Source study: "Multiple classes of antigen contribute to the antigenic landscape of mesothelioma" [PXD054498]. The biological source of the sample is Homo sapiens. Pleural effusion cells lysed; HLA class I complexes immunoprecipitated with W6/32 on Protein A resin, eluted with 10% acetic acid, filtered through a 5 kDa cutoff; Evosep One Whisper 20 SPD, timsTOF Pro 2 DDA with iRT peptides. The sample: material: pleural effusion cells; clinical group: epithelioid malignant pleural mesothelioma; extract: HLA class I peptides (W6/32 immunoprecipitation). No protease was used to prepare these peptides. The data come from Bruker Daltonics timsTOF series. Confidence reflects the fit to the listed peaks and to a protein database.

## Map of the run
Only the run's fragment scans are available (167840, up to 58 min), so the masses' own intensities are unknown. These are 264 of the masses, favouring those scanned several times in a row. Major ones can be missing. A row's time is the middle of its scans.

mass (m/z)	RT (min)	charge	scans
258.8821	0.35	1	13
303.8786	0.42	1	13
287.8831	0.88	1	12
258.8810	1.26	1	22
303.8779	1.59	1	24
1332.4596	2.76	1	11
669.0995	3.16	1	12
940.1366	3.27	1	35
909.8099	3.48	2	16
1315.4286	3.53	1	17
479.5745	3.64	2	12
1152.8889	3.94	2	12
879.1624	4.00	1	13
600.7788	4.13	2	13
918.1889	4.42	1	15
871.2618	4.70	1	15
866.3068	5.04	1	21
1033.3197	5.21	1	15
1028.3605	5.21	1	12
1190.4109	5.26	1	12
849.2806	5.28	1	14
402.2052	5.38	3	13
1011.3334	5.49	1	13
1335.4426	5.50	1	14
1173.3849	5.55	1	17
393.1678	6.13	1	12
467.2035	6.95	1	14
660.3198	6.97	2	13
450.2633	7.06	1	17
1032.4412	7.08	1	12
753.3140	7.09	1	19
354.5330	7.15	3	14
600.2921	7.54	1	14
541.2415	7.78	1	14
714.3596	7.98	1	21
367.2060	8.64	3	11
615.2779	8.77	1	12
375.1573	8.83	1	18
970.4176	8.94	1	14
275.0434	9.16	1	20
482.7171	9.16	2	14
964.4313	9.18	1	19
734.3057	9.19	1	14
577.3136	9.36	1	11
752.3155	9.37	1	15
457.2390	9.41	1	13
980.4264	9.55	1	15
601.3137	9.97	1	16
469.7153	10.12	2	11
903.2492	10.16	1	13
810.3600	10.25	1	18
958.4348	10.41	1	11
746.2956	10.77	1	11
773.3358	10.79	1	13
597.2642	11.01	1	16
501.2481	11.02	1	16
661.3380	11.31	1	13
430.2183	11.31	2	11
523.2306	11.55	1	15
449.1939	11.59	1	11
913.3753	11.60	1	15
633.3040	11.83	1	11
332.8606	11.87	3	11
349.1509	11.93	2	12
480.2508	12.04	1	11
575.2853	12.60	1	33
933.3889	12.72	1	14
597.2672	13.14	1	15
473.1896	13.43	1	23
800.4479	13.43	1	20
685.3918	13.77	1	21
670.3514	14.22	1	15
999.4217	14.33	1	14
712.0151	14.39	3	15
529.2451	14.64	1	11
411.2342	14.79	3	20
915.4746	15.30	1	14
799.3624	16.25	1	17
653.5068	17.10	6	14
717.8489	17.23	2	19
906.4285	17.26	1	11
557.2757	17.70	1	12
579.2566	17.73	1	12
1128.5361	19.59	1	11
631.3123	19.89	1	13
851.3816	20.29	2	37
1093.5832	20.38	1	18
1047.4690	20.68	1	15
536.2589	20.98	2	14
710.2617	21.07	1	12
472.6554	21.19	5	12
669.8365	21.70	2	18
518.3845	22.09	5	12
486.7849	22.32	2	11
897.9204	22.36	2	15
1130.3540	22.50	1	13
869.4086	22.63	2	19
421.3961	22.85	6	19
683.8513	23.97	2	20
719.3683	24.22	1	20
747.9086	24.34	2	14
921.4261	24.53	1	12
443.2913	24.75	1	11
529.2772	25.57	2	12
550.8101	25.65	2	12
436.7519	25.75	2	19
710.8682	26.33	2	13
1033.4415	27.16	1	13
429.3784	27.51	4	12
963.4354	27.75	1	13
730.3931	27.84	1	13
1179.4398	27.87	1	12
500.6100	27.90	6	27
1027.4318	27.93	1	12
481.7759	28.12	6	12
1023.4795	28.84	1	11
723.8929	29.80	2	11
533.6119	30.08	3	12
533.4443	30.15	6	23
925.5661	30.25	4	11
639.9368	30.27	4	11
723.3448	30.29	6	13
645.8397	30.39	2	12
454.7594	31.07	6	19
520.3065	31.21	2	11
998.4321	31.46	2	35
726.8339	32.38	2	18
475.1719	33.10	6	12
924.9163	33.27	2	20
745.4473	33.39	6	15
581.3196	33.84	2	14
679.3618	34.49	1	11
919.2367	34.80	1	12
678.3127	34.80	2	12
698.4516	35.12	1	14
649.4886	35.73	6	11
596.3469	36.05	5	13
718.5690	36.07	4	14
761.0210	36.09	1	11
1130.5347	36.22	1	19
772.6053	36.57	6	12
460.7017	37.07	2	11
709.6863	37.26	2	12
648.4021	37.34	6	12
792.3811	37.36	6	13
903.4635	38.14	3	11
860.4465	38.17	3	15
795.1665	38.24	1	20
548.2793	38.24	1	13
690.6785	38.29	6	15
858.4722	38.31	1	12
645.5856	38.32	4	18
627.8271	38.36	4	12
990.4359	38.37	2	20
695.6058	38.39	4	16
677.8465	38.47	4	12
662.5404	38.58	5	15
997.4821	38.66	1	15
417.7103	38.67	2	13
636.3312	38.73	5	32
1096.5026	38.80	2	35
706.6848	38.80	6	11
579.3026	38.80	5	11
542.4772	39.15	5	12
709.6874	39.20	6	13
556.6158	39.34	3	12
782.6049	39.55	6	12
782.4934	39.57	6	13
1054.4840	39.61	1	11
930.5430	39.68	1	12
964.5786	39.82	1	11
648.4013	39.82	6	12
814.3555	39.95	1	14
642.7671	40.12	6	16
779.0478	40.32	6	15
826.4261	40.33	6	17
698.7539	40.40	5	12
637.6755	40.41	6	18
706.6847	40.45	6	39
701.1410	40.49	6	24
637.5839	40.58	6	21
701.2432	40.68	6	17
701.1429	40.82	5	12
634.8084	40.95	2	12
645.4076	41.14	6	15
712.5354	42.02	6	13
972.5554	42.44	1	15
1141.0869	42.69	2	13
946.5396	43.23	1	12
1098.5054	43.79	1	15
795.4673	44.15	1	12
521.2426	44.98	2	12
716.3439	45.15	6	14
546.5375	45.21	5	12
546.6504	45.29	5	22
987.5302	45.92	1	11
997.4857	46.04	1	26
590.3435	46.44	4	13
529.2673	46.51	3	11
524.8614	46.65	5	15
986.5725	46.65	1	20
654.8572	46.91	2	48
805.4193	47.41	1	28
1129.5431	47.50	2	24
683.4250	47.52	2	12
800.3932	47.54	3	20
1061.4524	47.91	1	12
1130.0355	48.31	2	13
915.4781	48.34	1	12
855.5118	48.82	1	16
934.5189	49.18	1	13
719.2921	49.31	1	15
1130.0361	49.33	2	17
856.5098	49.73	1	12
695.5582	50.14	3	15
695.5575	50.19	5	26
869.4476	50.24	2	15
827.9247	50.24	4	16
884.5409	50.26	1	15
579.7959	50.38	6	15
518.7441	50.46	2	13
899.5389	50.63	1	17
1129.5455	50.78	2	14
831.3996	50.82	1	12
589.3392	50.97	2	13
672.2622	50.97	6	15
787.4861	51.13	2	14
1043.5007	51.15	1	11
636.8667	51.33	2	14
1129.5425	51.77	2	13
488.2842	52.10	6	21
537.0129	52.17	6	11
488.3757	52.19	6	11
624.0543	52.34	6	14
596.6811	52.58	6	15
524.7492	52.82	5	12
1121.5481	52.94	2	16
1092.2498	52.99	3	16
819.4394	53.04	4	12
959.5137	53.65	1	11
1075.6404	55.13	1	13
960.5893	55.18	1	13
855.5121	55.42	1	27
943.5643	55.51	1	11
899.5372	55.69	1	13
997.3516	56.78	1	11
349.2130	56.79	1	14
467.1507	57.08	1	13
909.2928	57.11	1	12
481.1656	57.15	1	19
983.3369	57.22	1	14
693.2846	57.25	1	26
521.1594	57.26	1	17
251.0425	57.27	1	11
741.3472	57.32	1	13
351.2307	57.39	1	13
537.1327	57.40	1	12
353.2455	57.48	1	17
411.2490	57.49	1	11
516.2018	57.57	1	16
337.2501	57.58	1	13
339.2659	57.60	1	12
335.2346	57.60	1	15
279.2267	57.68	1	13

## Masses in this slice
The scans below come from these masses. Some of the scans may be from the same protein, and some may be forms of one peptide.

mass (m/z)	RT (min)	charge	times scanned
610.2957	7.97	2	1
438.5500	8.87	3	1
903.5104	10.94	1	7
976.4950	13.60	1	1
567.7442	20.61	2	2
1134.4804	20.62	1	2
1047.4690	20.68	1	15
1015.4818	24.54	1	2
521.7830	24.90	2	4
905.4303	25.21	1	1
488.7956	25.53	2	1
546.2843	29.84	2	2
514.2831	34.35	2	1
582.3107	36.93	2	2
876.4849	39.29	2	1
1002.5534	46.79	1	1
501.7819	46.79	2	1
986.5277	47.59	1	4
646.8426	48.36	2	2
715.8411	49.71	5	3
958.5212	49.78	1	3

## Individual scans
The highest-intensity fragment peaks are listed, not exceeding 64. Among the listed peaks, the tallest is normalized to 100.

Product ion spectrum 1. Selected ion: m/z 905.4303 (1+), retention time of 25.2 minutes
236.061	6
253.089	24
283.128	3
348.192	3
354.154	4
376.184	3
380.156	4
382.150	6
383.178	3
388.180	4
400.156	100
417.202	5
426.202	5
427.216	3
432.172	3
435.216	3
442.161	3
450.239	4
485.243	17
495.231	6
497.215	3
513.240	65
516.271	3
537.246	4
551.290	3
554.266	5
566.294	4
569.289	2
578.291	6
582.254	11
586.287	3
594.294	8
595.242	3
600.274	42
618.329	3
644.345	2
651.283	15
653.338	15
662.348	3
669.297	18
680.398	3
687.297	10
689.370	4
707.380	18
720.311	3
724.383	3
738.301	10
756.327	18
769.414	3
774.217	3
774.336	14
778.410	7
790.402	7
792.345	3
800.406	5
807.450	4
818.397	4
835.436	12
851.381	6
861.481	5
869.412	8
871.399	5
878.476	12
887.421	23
Peak identities: y6 at 653.338; y7 +H at 790.402; b2 +DH at 253.089; b3 +F at 400.156; b4 +I at 513.240; b5 +S at 600.274; b6 +S at 687.297; b7 +S at 774.336; b4-H2O at 495.231; b5-H2O at 582.254; b6-H2O at 669.297; b7-H2O at 756.327; a4 at 485.243; precursor-H2O at 887.421; internal FIS at 348.192; internal FISS at 435.216
Proposed peptide: DHFISSSL
Estimated probability: 0.99
Competing matches: none in contention

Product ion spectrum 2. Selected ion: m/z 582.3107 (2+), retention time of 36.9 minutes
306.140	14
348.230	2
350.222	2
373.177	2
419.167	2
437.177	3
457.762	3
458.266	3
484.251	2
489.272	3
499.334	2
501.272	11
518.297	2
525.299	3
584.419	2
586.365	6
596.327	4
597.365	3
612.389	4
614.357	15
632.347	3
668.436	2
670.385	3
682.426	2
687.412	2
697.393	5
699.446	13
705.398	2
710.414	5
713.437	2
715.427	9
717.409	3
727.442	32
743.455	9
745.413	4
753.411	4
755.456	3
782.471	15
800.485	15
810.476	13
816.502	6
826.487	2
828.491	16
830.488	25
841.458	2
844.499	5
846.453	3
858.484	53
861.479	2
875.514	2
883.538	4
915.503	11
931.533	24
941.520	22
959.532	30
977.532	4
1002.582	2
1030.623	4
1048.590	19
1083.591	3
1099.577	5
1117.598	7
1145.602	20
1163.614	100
Peak identities: y2 +TW at 306.140; y3 +M at 437.177; y8 at 1048.590; b3 +DTR at 373.177; b4 +K at 501.272; b5 +L at 614.357; b6 +L at 727.442; b7 +M at 858.484; b8 +T at 959.532; y3-H2O at 419.167; b4-NH3 at 484.251; b5-H2O at 596.327; b6-NH3 at 710.414; b7-NH3 at 841.458; b8-H2O at 941.520; a5 at 586.365; a6 at 699.446; a7 at 830.488; a8 at 931.533; precursor at 1163.614; internal TRKL at 499.334
Proposed peptide: DTRKLLMTW
Estimated probability: 0.99
Competing matches: none in contention

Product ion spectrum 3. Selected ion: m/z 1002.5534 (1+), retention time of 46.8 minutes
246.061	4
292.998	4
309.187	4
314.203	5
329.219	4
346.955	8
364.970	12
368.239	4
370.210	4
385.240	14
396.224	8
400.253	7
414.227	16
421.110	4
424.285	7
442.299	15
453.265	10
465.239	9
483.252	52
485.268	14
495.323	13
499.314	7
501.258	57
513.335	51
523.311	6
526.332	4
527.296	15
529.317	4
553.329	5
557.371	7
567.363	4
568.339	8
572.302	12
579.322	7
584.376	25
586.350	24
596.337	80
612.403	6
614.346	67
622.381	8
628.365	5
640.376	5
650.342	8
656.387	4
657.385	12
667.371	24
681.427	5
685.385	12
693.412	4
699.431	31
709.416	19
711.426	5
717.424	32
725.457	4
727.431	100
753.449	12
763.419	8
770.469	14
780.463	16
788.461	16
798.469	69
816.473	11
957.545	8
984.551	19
Peak identities: y6 at 717.424; y7 +A at 788.461; b4 at 414.227; b5 +S at 501.258; b6 +L at 614.346; b7 +L at 727.431; b8 +A at 798.469; b4-H2O at 396.224; b5-H2O at 483.252; b6-H2O at 596.337; b7-H2O at 709.416; b8-H2O at 780.463; a6 at 586.350; a7 at 699.431; a8 at 770.469; precursor-H2O at 984.551; internal SLL at 314.203; internal KSL at 329.219; internal SLLA at 385.240; internal AKSL at 400.253; internal KSLL at 442.299
Proposed peptide: DVAKSLLAW
Estimated probability: 0.99
Competing matches: none in contention

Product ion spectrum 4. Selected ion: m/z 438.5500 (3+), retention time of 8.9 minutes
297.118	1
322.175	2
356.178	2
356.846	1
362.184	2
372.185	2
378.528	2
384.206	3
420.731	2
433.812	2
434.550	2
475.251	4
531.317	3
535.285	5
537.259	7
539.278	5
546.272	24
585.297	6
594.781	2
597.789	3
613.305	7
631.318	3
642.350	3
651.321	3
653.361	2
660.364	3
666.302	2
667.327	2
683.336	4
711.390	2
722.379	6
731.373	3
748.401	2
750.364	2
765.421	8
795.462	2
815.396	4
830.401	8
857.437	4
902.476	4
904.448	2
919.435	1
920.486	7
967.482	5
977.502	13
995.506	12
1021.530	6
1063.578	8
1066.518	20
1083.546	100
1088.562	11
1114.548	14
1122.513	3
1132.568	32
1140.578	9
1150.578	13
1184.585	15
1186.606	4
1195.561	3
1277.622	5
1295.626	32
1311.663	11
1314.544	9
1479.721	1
Peak identities: y3 +RHY at 475.251; y4 +A at 546.272; y5 +H at 683.336; y6 +F at 830.401; y8 +PR at 1083.546; y9 +T at 1184.585; b5 at 631.318; b8 +HAR at 995.506; b9 +H at 1132.568; y5-NH3 at 666.302; y8-NH3 at 1066.518; b5-H2O at 613.305; b6-H2O at 750.364; b8-H2O at 977.502; b9-H2O at 1114.548; internal PRFHAR at 765.421
Proposed peptide: ETPRFHARHY
Estimated probability: 0.99
Competing matches: none in contention

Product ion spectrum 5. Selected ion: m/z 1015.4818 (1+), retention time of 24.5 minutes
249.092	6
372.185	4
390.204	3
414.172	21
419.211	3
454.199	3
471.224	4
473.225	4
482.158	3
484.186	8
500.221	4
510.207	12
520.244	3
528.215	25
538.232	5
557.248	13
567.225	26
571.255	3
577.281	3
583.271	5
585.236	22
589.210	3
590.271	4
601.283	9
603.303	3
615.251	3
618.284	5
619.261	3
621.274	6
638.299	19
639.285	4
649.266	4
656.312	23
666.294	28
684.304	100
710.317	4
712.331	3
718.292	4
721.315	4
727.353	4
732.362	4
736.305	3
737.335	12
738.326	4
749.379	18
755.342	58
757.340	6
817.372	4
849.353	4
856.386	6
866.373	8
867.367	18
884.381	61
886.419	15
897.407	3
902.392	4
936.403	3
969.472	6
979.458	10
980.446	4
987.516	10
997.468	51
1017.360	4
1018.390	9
Peak identities: y7 at 749.379; b3 +EHF at 414.172; b4 +N at 528.215; b5 +G at 585.236; b6 +V at 684.304; b7 +A at 755.342; b8 +E at 884.381; b4-H2O at 510.207; b5-H2O at 567.225; b6-H2O at 666.294; b7-H2O at 737.335; b8-H2O at 866.373; a4 at 500.221; a5 at 557.248; a6 at 656.312; a7 at 727.353; a8 at 856.386; precursor-H2O at 997.468; b7-H2O isotope at 738.326
Proposed peptide: EHFNGVAEL
Estimated probability: 0.99
Competing matches: none in contention

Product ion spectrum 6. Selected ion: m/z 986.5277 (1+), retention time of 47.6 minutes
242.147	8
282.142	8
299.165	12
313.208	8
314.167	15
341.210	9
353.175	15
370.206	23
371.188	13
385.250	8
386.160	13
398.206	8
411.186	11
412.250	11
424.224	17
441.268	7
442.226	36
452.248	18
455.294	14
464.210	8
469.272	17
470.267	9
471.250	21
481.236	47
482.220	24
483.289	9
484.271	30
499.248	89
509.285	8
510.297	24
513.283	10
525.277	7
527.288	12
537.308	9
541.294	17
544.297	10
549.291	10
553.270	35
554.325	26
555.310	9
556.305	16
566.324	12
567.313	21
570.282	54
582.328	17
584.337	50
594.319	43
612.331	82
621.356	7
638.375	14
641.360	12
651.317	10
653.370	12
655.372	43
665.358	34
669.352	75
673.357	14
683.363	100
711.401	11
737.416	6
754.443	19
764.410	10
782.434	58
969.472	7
Peak identities: y6 at 673.357; b3 +EAI at 314.167; b4 +Q at 442.226; b5 +G at 499.248; b6 +I at 612.331; b7 +A at 683.363; b8 +V at 782.434; y4-H2O at 470.267; b5-H2O at 481.236; b5-NH3 at 482.220; b6-H2O at 594.319; b7-H2O at 665.358; a5 at 471.250; a6 at 584.337; a7 at 655.372; a8 at 754.443; internal IQ at 242.147; internal IQG at 299.165; internal GIAV at 341.210; internal AIQG at 370.206; internal IQGI at 412.250
Proposed peptide: EAIQGIAVW
Estimated probability: 0.99
Competing matches: none in contention

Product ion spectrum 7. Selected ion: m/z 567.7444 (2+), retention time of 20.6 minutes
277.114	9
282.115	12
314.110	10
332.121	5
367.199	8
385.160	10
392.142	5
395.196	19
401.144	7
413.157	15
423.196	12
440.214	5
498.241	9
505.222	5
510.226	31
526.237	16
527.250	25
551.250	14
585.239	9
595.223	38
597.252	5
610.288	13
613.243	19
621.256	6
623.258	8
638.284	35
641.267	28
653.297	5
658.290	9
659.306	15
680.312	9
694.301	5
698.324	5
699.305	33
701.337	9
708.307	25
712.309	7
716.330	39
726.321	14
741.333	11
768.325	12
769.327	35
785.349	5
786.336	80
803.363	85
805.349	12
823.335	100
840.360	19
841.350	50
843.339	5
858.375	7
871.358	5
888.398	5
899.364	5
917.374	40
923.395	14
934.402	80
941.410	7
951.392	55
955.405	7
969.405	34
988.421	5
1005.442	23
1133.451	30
Peak identities: y5 at 659.306; y6 +G at 716.330; y7 +S at 803.363; y8 +M at 934.402; y9 +A at 1005.442; b3 +EAM at 332.121; b6 +SGH at 613.243; b7 +I at 726.321; b8 +D at 841.350; b9 +Q at 969.405; y2-NH3 at 277.114; y3-NH3 at 392.142; y4-NH3 at 505.222; y6-H2O at 698.324; y6-NH3 at 699.305; y7-H2O at 785.349; y7-NH3 at 786.336; y8-NH3 at 917.374; y9-NH3 at 988.421; b3-H2O at 314.110; b4-H2O at 401.144; b6-H2O at 595.223; b7-H2O at 708.307; b8-H2O at 823.335; b9-H2O at 951.392; a6 at 585.239; a9 at 941.410; internal SGH at 282.115; internal SGHI at 395.196; internal MSGH at 413.157; internal GHID at 423.196
Proposed peptide: EAMSGHIDQF
Estimated probability: 0.99
Competing matches: none in contention

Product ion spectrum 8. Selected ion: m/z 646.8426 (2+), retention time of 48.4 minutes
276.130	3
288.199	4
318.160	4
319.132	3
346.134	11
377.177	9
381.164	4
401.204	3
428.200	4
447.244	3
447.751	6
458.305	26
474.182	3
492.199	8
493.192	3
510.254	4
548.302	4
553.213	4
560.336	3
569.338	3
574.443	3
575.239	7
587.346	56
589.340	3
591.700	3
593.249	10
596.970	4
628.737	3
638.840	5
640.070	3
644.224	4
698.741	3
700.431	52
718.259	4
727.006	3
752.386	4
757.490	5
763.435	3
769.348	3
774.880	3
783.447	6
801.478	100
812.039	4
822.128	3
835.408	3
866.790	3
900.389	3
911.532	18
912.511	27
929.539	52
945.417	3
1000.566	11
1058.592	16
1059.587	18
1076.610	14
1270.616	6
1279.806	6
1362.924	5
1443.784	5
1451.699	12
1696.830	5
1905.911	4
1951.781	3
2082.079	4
Peak identities: y2 +IR at 288.199; y4 +GI at 458.305; y5 +E at 587.346; y6 +I at 700.431; y7 +T at 801.478; y8 +Q at 929.539; y9 +F at 1076.610; y10 2+ +T at 589.340; b4 at 492.199; b5 +T at 593.249; b7 +IE at 835.408; y5-H2O at 569.338; y7-H2O at 783.447; y8-H2O at 911.532; y8-NH3 at 912.511; y9-H2O at 1058.592; y9-NH3 at 1059.587; b3-H2O at 346.134; b4-H2O at 474.182; b5-H2O at 575.239; internal FQ at 276.130; internal TFQ at 377.177; internal TIEG at 401.204
Proposed peptide: DTFQTIEGIIR
Estimated probability: 0.99
Competing matches: none in contention

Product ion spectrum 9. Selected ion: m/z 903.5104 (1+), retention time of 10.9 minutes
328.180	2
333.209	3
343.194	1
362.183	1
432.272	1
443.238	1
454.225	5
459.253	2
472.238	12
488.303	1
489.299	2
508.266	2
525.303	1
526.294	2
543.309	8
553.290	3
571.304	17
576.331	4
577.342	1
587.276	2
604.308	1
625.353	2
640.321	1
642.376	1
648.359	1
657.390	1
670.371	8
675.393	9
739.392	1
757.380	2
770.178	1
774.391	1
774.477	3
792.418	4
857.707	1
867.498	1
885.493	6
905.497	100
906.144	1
Peak identities: y3 +VSK at 333.209; y4 +V at 432.272; y5 +G at 489.299; y6 +S at 576.331; y7 +V at 675.393; y8 +V at 774.477; b3 +EVV at 328.180; b5 +SG at 472.238; b6 +V at 571.304; b7 +V at 670.371; y7-H2O at 657.390; b5-H2O at 454.225; b6-H2O at 553.290; b8-H2O at 739.392; a6 at 543.309; a7 at 642.376; precursor-H2O at 885.493; internal VVSG at 343.194; y6 isotope at 577.342
Proposed peptide: EVVSGVVSK
Estimated probability: 0.99
Competing matches: none in contention

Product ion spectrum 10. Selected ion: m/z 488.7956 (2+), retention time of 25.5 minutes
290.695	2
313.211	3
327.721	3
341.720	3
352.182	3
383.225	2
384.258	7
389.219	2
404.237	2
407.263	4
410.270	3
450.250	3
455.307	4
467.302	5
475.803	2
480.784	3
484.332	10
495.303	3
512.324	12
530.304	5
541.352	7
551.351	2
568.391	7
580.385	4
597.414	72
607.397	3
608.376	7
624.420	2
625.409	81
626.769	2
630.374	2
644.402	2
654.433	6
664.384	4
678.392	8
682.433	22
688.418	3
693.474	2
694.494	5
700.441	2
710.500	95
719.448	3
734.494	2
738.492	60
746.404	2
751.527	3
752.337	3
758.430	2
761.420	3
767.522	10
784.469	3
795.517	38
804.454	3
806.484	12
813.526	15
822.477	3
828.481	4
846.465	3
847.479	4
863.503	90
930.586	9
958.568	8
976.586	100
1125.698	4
Peak identities: y3 +IGY at 352.182; y6 +RGI at 678.392; y7 +K at 806.484; y8 +G at 863.503; b4 at 455.307; b5 +G at 512.324; b6 +I at 625.409; b6 2+ at 313.211; b7 +I at 738.492; b8 +G at 795.517; y8-NH3 at 846.465; b5-NH3 at 495.303; b6-H2O at 607.397; b6-NH3 at 608.376; a5 at 484.332; a6 at 597.414; a7 at 710.500; a8 at 767.522; precursor at 976.586
Proposed peptide: IGKRGIIGY
Estimated probability: 0.99
Competing matches: none in contention

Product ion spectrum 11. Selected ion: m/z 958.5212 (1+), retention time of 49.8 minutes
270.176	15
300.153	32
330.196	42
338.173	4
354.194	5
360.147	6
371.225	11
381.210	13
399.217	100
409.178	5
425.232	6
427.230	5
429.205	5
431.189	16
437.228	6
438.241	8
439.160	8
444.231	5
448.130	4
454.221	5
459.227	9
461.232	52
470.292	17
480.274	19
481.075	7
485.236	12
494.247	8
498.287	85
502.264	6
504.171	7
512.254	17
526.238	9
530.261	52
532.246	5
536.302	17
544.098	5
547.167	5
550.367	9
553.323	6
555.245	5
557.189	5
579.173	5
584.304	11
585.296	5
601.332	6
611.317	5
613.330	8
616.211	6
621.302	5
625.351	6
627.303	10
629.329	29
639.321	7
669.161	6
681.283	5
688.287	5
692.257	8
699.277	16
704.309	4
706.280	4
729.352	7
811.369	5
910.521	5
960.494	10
Peak identities: y3 +PTL at 330.196; y4 +M at 461.232; b3 +EVA at 300.153; b4 +V at 399.217; b5 +V at 498.287; b6 +M at 629.329; b4-H2O at 381.210; b5-H2O at 480.274; b6-H2O at 611.317; a4 at 371.225; a5 at 470.292; a6 at 601.332; internal VAV at 270.176; internal VVMP at 427.230; internal VMPT at 429.205
Proposed peptide: EVAVVMPTL
Estimated probability: 0.99
Competing matches: none in contention

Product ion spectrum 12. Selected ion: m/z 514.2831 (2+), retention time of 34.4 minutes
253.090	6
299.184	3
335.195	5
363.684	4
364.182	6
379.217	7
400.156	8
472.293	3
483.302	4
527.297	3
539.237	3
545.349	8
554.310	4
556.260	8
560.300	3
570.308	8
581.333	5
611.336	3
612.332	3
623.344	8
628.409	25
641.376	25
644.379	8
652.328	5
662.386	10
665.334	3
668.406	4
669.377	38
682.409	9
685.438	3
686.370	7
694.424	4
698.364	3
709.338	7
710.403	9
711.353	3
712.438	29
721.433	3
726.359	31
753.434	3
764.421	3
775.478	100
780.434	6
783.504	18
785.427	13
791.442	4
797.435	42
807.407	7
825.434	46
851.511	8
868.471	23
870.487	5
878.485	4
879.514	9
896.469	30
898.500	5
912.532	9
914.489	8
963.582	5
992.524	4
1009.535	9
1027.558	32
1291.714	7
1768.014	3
Peak identities: y6 at 628.409; y7 +F at 775.478; y8 +H at 912.532; b2 +DH at 253.090; b3 +F at 400.156; b4 +R at 556.260; b6 +IG at 726.359; b6 2+ at 363.684; b7 +V at 825.434; b8 +A at 896.469; b4-NH3 at 539.237; b5-NH3 at 652.328; b6-NH3 at 709.338; b7-H2O at 807.407; a6 at 698.364; a7 at 797.435; a8 at 868.471; precursor at 1027.558; internal HFRI at 554.310
Proposed peptide: DHFRIGVAI
Estimated probability: 0.99
Competing matches: none in contention

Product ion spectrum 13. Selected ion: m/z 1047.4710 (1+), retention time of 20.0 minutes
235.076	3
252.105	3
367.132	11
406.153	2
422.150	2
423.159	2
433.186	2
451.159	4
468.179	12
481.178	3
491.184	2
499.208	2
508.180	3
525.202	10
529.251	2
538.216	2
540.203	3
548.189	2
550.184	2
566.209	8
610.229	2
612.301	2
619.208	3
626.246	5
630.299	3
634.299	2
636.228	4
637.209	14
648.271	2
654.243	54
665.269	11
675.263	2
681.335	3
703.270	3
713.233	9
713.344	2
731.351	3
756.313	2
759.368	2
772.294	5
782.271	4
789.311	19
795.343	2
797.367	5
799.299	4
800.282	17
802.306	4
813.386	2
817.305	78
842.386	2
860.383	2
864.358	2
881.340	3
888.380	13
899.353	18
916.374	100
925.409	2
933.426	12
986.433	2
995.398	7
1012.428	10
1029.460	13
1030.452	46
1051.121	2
Peak identities: y6 at 681.335; y8 +HD at 933.426; b2 +NH at 252.105; b3 +D at 367.132; b4 +T at 468.179; b5 +G at 525.202; b6 +E at 654.243; b7 +Y at 817.305; b8 +V at 916.374; b4-NH3 at 451.159; b5-NH3 at 508.180; b6-H2O at 636.228; b6-NH3 at 637.209; b7-H2O at 799.299; b7-NH3 at 800.282; b8-NH3 at 899.353; a6 at 626.246; a7 at 789.311; a8 at 888.380; precursor-H2O at 1029.460; precursor-NH3 at 1030.452
Proposed peptide: NHDTGEYVL
Estimated probability: 0.99
Competing matches: none in contention

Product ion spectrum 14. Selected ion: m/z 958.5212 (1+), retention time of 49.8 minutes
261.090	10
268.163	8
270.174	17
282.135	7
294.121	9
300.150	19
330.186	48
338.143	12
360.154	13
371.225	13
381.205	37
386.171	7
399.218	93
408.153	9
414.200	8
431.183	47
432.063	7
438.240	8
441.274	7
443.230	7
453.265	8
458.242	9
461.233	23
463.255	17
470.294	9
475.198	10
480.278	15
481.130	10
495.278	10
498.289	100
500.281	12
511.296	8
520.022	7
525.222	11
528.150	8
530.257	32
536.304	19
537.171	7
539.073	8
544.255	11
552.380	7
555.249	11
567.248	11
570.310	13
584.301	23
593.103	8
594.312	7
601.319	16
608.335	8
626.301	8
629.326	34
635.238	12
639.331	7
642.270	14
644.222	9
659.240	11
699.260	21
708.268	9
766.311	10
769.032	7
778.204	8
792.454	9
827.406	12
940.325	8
Same precursor as scan 11 and at about the same time. The peaks in common include scan 11's b3, b4, b5, b6 and y4.
Peak identities: y3 +PTL at 330.186; y4 +M at 461.233; b3 +EVA at 300.150; b4 +V at 399.218; b5 +V at 498.289; b6 +M at 629.326; b8 +PT at 827.406; y4-H2O at 443.230; b4-H2O at 381.205; b5-H2O at 480.278; a4 at 371.225; a5 at 470.294; a6 at 601.319; internal VAV at 270.174
Proposed peptide: EVAVVMPTL
Estimated probability: 0.99
Competing matches: none in contention

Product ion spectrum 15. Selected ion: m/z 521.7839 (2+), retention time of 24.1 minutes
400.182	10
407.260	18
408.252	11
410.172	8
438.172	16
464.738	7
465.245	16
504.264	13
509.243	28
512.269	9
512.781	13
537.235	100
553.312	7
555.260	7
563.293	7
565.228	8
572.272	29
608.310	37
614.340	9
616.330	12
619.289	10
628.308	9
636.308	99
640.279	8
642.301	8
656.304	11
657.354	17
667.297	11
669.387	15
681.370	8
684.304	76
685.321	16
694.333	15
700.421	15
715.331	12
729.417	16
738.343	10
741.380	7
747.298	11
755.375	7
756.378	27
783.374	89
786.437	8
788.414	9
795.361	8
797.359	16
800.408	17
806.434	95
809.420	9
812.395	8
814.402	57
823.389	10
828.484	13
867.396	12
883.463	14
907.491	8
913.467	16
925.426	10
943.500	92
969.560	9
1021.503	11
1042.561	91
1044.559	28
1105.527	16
Peak identities: y3 +FKL at 407.260; y7 at 806.434; y8 +H at 943.500; b5 at 537.235; b6 +V at 636.308; b7 +F at 783.374; y7-H2O at 788.414; b6-NH3 at 619.289; a5 at 509.243; a6 at 608.310; a7 at 755.375; precursor-H2O 2+ at 512.781; precursor at 1042.561; internal GDQV at 400.182; internal HGDQ at 438.172
Proposed peptide: VHGDQVFKL
Estimated probability: 0.99
Competing matches: none in contention

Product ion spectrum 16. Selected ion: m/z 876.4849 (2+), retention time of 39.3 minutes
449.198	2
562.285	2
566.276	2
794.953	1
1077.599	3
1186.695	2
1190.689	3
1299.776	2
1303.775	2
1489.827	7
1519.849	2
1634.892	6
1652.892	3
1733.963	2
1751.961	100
Peak identities: y5 at 566.276; y10 at 1077.599; y11 +I at 1190.689; y12 +I at 1303.775; y14 +GE at 1489.827; y15 2+ +V at 794.953; b4 at 449.198; b5 +I at 562.285; b11 at 1186.695; b12 +I at 1299.776; b14 +GY at 1519.849; b15 +D at 1634.892; precursor at 1751.961
Proposed peptide: YVGEIIGKRGIIGYDV
Estimated probability: 0.99
Competing matches: none in contention

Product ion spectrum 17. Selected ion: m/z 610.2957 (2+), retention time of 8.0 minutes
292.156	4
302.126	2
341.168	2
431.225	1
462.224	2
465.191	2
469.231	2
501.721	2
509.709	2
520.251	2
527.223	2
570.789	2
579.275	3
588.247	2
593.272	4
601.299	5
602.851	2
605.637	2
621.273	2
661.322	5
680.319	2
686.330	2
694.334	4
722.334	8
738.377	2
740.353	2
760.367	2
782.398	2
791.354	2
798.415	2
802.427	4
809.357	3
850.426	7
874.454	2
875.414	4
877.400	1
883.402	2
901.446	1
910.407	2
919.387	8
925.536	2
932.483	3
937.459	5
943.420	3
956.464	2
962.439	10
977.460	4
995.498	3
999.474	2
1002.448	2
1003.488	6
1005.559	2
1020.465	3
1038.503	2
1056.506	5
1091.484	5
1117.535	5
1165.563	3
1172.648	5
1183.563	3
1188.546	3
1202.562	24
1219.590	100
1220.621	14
Peak identities: y5 at 661.322; y7 +DV at 875.414; y8 +S at 962.439; y9 +E at 1091.484; b6 at 722.334; b7 +K at 850.426; b8 +S at 937.459; b8 2+ at 469.231; b9 +T at 1038.503; a6 at 694.334; precursor-H2O 2+ at 601.299; precursor at 1219.590
Proposed peptide: KESDVYKSTY
Estimated probability: 0.99
Competing matches: none in contention

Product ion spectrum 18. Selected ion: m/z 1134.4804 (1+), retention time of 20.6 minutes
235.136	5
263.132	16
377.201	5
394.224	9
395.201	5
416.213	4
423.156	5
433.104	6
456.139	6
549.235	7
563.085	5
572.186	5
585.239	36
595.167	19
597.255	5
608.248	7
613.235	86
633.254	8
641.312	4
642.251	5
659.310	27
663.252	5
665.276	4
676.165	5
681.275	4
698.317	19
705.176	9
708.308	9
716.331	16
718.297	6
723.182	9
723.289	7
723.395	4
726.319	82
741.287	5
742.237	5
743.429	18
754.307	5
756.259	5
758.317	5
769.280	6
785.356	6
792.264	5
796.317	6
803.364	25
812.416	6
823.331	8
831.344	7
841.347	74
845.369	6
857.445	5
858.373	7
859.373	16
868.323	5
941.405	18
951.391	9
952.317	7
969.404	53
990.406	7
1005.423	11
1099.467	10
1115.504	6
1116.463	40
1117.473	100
Same neutral mass as scan 7, at another charge and at about the same time. Recurring here: that scan's b6, b7, b8, b9, y5, y6 and y7.
Peak identities: y5 at 659.310; y6 +G at 716.331; y7 +S at 803.364; b6 at 613.235; b7 +I at 726.319; b8 +D at 841.347; b9 +Q at 969.404; y6-H2O at 698.317; y7-H2O at 785.356; b7-H2O at 708.308; b8-H2O at 823.331; b9-H2O at 951.391; a6 at 585.239; a9 at 941.405; precursor-H2O at 1116.463; internal SGHI at 395.201
Proposed peptide: EAMSGHIDQF
Estimated probability: 0.99
Competing matches: none in contention

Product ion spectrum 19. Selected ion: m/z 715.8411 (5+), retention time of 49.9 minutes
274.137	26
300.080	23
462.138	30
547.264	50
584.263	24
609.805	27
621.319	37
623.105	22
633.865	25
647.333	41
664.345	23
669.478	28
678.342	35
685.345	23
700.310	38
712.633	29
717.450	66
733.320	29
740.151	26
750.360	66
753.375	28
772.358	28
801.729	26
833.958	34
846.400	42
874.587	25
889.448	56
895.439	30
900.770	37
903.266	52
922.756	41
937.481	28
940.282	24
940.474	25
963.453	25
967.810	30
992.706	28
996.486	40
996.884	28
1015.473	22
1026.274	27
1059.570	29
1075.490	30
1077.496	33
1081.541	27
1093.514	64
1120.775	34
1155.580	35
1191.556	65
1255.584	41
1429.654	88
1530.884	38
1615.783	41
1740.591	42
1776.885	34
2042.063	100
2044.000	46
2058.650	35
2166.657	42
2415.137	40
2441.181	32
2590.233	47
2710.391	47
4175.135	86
Peak identities: no assignments
Proposed peptide: unknown

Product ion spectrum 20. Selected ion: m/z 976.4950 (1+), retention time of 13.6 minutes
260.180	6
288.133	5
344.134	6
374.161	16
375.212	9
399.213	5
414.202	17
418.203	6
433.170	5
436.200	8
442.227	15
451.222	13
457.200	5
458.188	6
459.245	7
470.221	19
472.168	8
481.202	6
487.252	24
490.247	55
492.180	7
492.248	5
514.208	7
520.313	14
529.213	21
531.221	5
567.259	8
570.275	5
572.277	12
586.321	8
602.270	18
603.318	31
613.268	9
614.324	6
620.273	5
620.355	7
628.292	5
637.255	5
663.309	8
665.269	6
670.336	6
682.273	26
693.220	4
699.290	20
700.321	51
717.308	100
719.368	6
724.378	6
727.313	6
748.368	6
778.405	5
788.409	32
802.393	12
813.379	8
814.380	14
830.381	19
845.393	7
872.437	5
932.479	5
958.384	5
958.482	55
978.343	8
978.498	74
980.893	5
Peak identities: y3 +DLK at 375.212; y4 +D at 490.247; y5 +I at 603.318; y7 +AN at 788.409; b4 at 374.161; b5 +I at 487.252; b6 +D at 602.270; b7 +D at 717.308; b8 +L at 830.381; y5-NH3 at 586.321; y6-NH3 at 700.321; y8-NH3 at 872.437; b5-NH3 at 470.221; b7-H2O at 699.290; b8-NH3 at 813.379; a5 at 459.245; a8 at 802.393; precursor-H2O at 958.482; internal NIDD at 458.188
Proposed peptide: STANIDDLK
Estimated probability: 0.99
Competing matches: none in contention

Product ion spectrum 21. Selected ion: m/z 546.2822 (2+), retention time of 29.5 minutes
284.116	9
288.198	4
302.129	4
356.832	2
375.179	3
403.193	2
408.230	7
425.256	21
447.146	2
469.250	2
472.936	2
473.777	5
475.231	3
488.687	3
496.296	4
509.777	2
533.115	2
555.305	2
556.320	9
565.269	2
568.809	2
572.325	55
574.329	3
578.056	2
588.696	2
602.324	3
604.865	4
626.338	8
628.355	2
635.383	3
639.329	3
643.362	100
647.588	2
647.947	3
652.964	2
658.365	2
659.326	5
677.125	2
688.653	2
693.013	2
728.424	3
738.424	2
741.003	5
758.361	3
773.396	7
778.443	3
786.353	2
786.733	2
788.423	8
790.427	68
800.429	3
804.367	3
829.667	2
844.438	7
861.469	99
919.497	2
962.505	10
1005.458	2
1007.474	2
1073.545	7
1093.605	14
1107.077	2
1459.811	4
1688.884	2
Peak identities: y2 +LR at 288.198; y3 +H at 425.256; y4 +F at 572.325; y5 +A at 643.362; y6 +F at 790.427; y7 +A at 861.469; y8 +T at 962.505; b3 +ETA at 302.129; b7 at 804.367; y3-NH3 at 408.230; y4-NH3 at 555.305; y5-NH3 at 626.338; y6-NH3 at 773.396; y7-NH3 at 844.438; b3-H2O at 284.116; b7-H2O at 786.353; internal AFHL at 469.250
Proposed peptide: ETAFAFHLR
Estimated probability: 0.99
Competing matches: none in contention

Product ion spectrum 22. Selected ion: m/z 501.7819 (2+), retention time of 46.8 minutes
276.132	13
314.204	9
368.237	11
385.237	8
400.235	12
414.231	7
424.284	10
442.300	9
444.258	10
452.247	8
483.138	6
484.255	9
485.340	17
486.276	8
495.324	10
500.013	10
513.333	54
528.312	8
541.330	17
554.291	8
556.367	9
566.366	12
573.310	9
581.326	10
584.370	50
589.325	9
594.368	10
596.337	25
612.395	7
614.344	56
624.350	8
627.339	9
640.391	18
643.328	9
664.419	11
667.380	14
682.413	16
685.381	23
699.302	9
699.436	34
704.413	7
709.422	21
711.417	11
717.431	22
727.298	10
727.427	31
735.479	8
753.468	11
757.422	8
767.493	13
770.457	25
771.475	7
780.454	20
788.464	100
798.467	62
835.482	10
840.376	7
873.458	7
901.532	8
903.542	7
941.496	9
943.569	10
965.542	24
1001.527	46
The same neutral mass as scan 3, in a different charge state and at about the same time. Recurring here: scan 3's b4, b6, b7, b8, y6 and y7.
Peak identities: y2 +AW at 276.132; y5 +SLL at 589.325; y6 +K at 717.431; y7 +A at 788.464; b4 at 414.231; b6 +SL at 614.344; b7 +L at 727.427; b8 +A at 798.467; y7-H2O at 770.457; b6-H2O at 596.337; b7-H2O at 709.422; b8-H2O at 780.454; a7 at 699.436; internal SLL at 314.204; internal SLLA at 385.237; internal KSLL at 442.300
Proposed peptide: DVAKSLLAW
Estimated probability: 0.99
Competing matches: none in contention

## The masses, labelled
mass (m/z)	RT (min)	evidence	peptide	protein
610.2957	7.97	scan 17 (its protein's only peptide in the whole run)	KESDVYKSTY	ZNF398 (rests on one peptide)
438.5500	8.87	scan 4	ETPRFHARHY	SMG1
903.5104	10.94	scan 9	EVVSGVVSK	CKAP5
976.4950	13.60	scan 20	STANIDDLK	CKAP5
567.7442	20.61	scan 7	EAMSGHIDQF	CKAP5
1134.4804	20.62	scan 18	EAMSGHIDQF	CKAP5
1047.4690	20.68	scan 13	NHDTGEYVL	EAF1
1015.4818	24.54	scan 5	EHFNGVAEL	PPP2R5E (or a close relative)
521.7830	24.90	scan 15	VHGDQVFKL	CKAP5
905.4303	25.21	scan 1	DHFISSSL	SMG1
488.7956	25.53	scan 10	IGKRGIIGY	ATP5MG
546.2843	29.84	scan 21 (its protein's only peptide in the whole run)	ETAFAFHLR	SLX1A (rests on one peptide)
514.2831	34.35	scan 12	DHFRIGVAI	UTP25
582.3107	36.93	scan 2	DTRKLLMTW	SMG1
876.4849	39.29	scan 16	YVGEIIGKRGIIGYDV	ATP5MG
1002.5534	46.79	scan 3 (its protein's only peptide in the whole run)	DVAKSLLAW	PRORP (rests on one peptide)
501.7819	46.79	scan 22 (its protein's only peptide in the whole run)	DVAKSLLAW	PRORP (rests on one peptide)
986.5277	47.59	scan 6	EAIQGIAVW	SMG1
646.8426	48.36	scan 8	DTFQTIEGIIR	SMG1
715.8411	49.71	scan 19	unlabelled	-
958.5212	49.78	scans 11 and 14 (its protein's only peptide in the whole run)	EVAVVMPTL	C6orf132 (rests on one peptide)

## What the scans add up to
- Scans 1, 2, 4, 6 and 8: 5 peptides of Serine/threonine-protein kinase SMG1 (SMG1, Q96Q15). These scans cover residues 676-683, 726-734, 938-948, 1087-1095 and 2184-2193 of its 3661 residues.
- Scans 7, 9, 15, 18 and 20: 4 peptides of Cytoskeleton-associated protein 5 (CKAP5, Q14008). These scans cover residues 88-96, 1396-1404, 1575-1584 and 2013-2021 of its 2032 residues.
- Scans 10 and 16: 2 peptides of ATP synthase F(0) complex subunit g, mitochondrial (ATP5MG, O75964). These scans cover residues 88-103 of its 103 residues.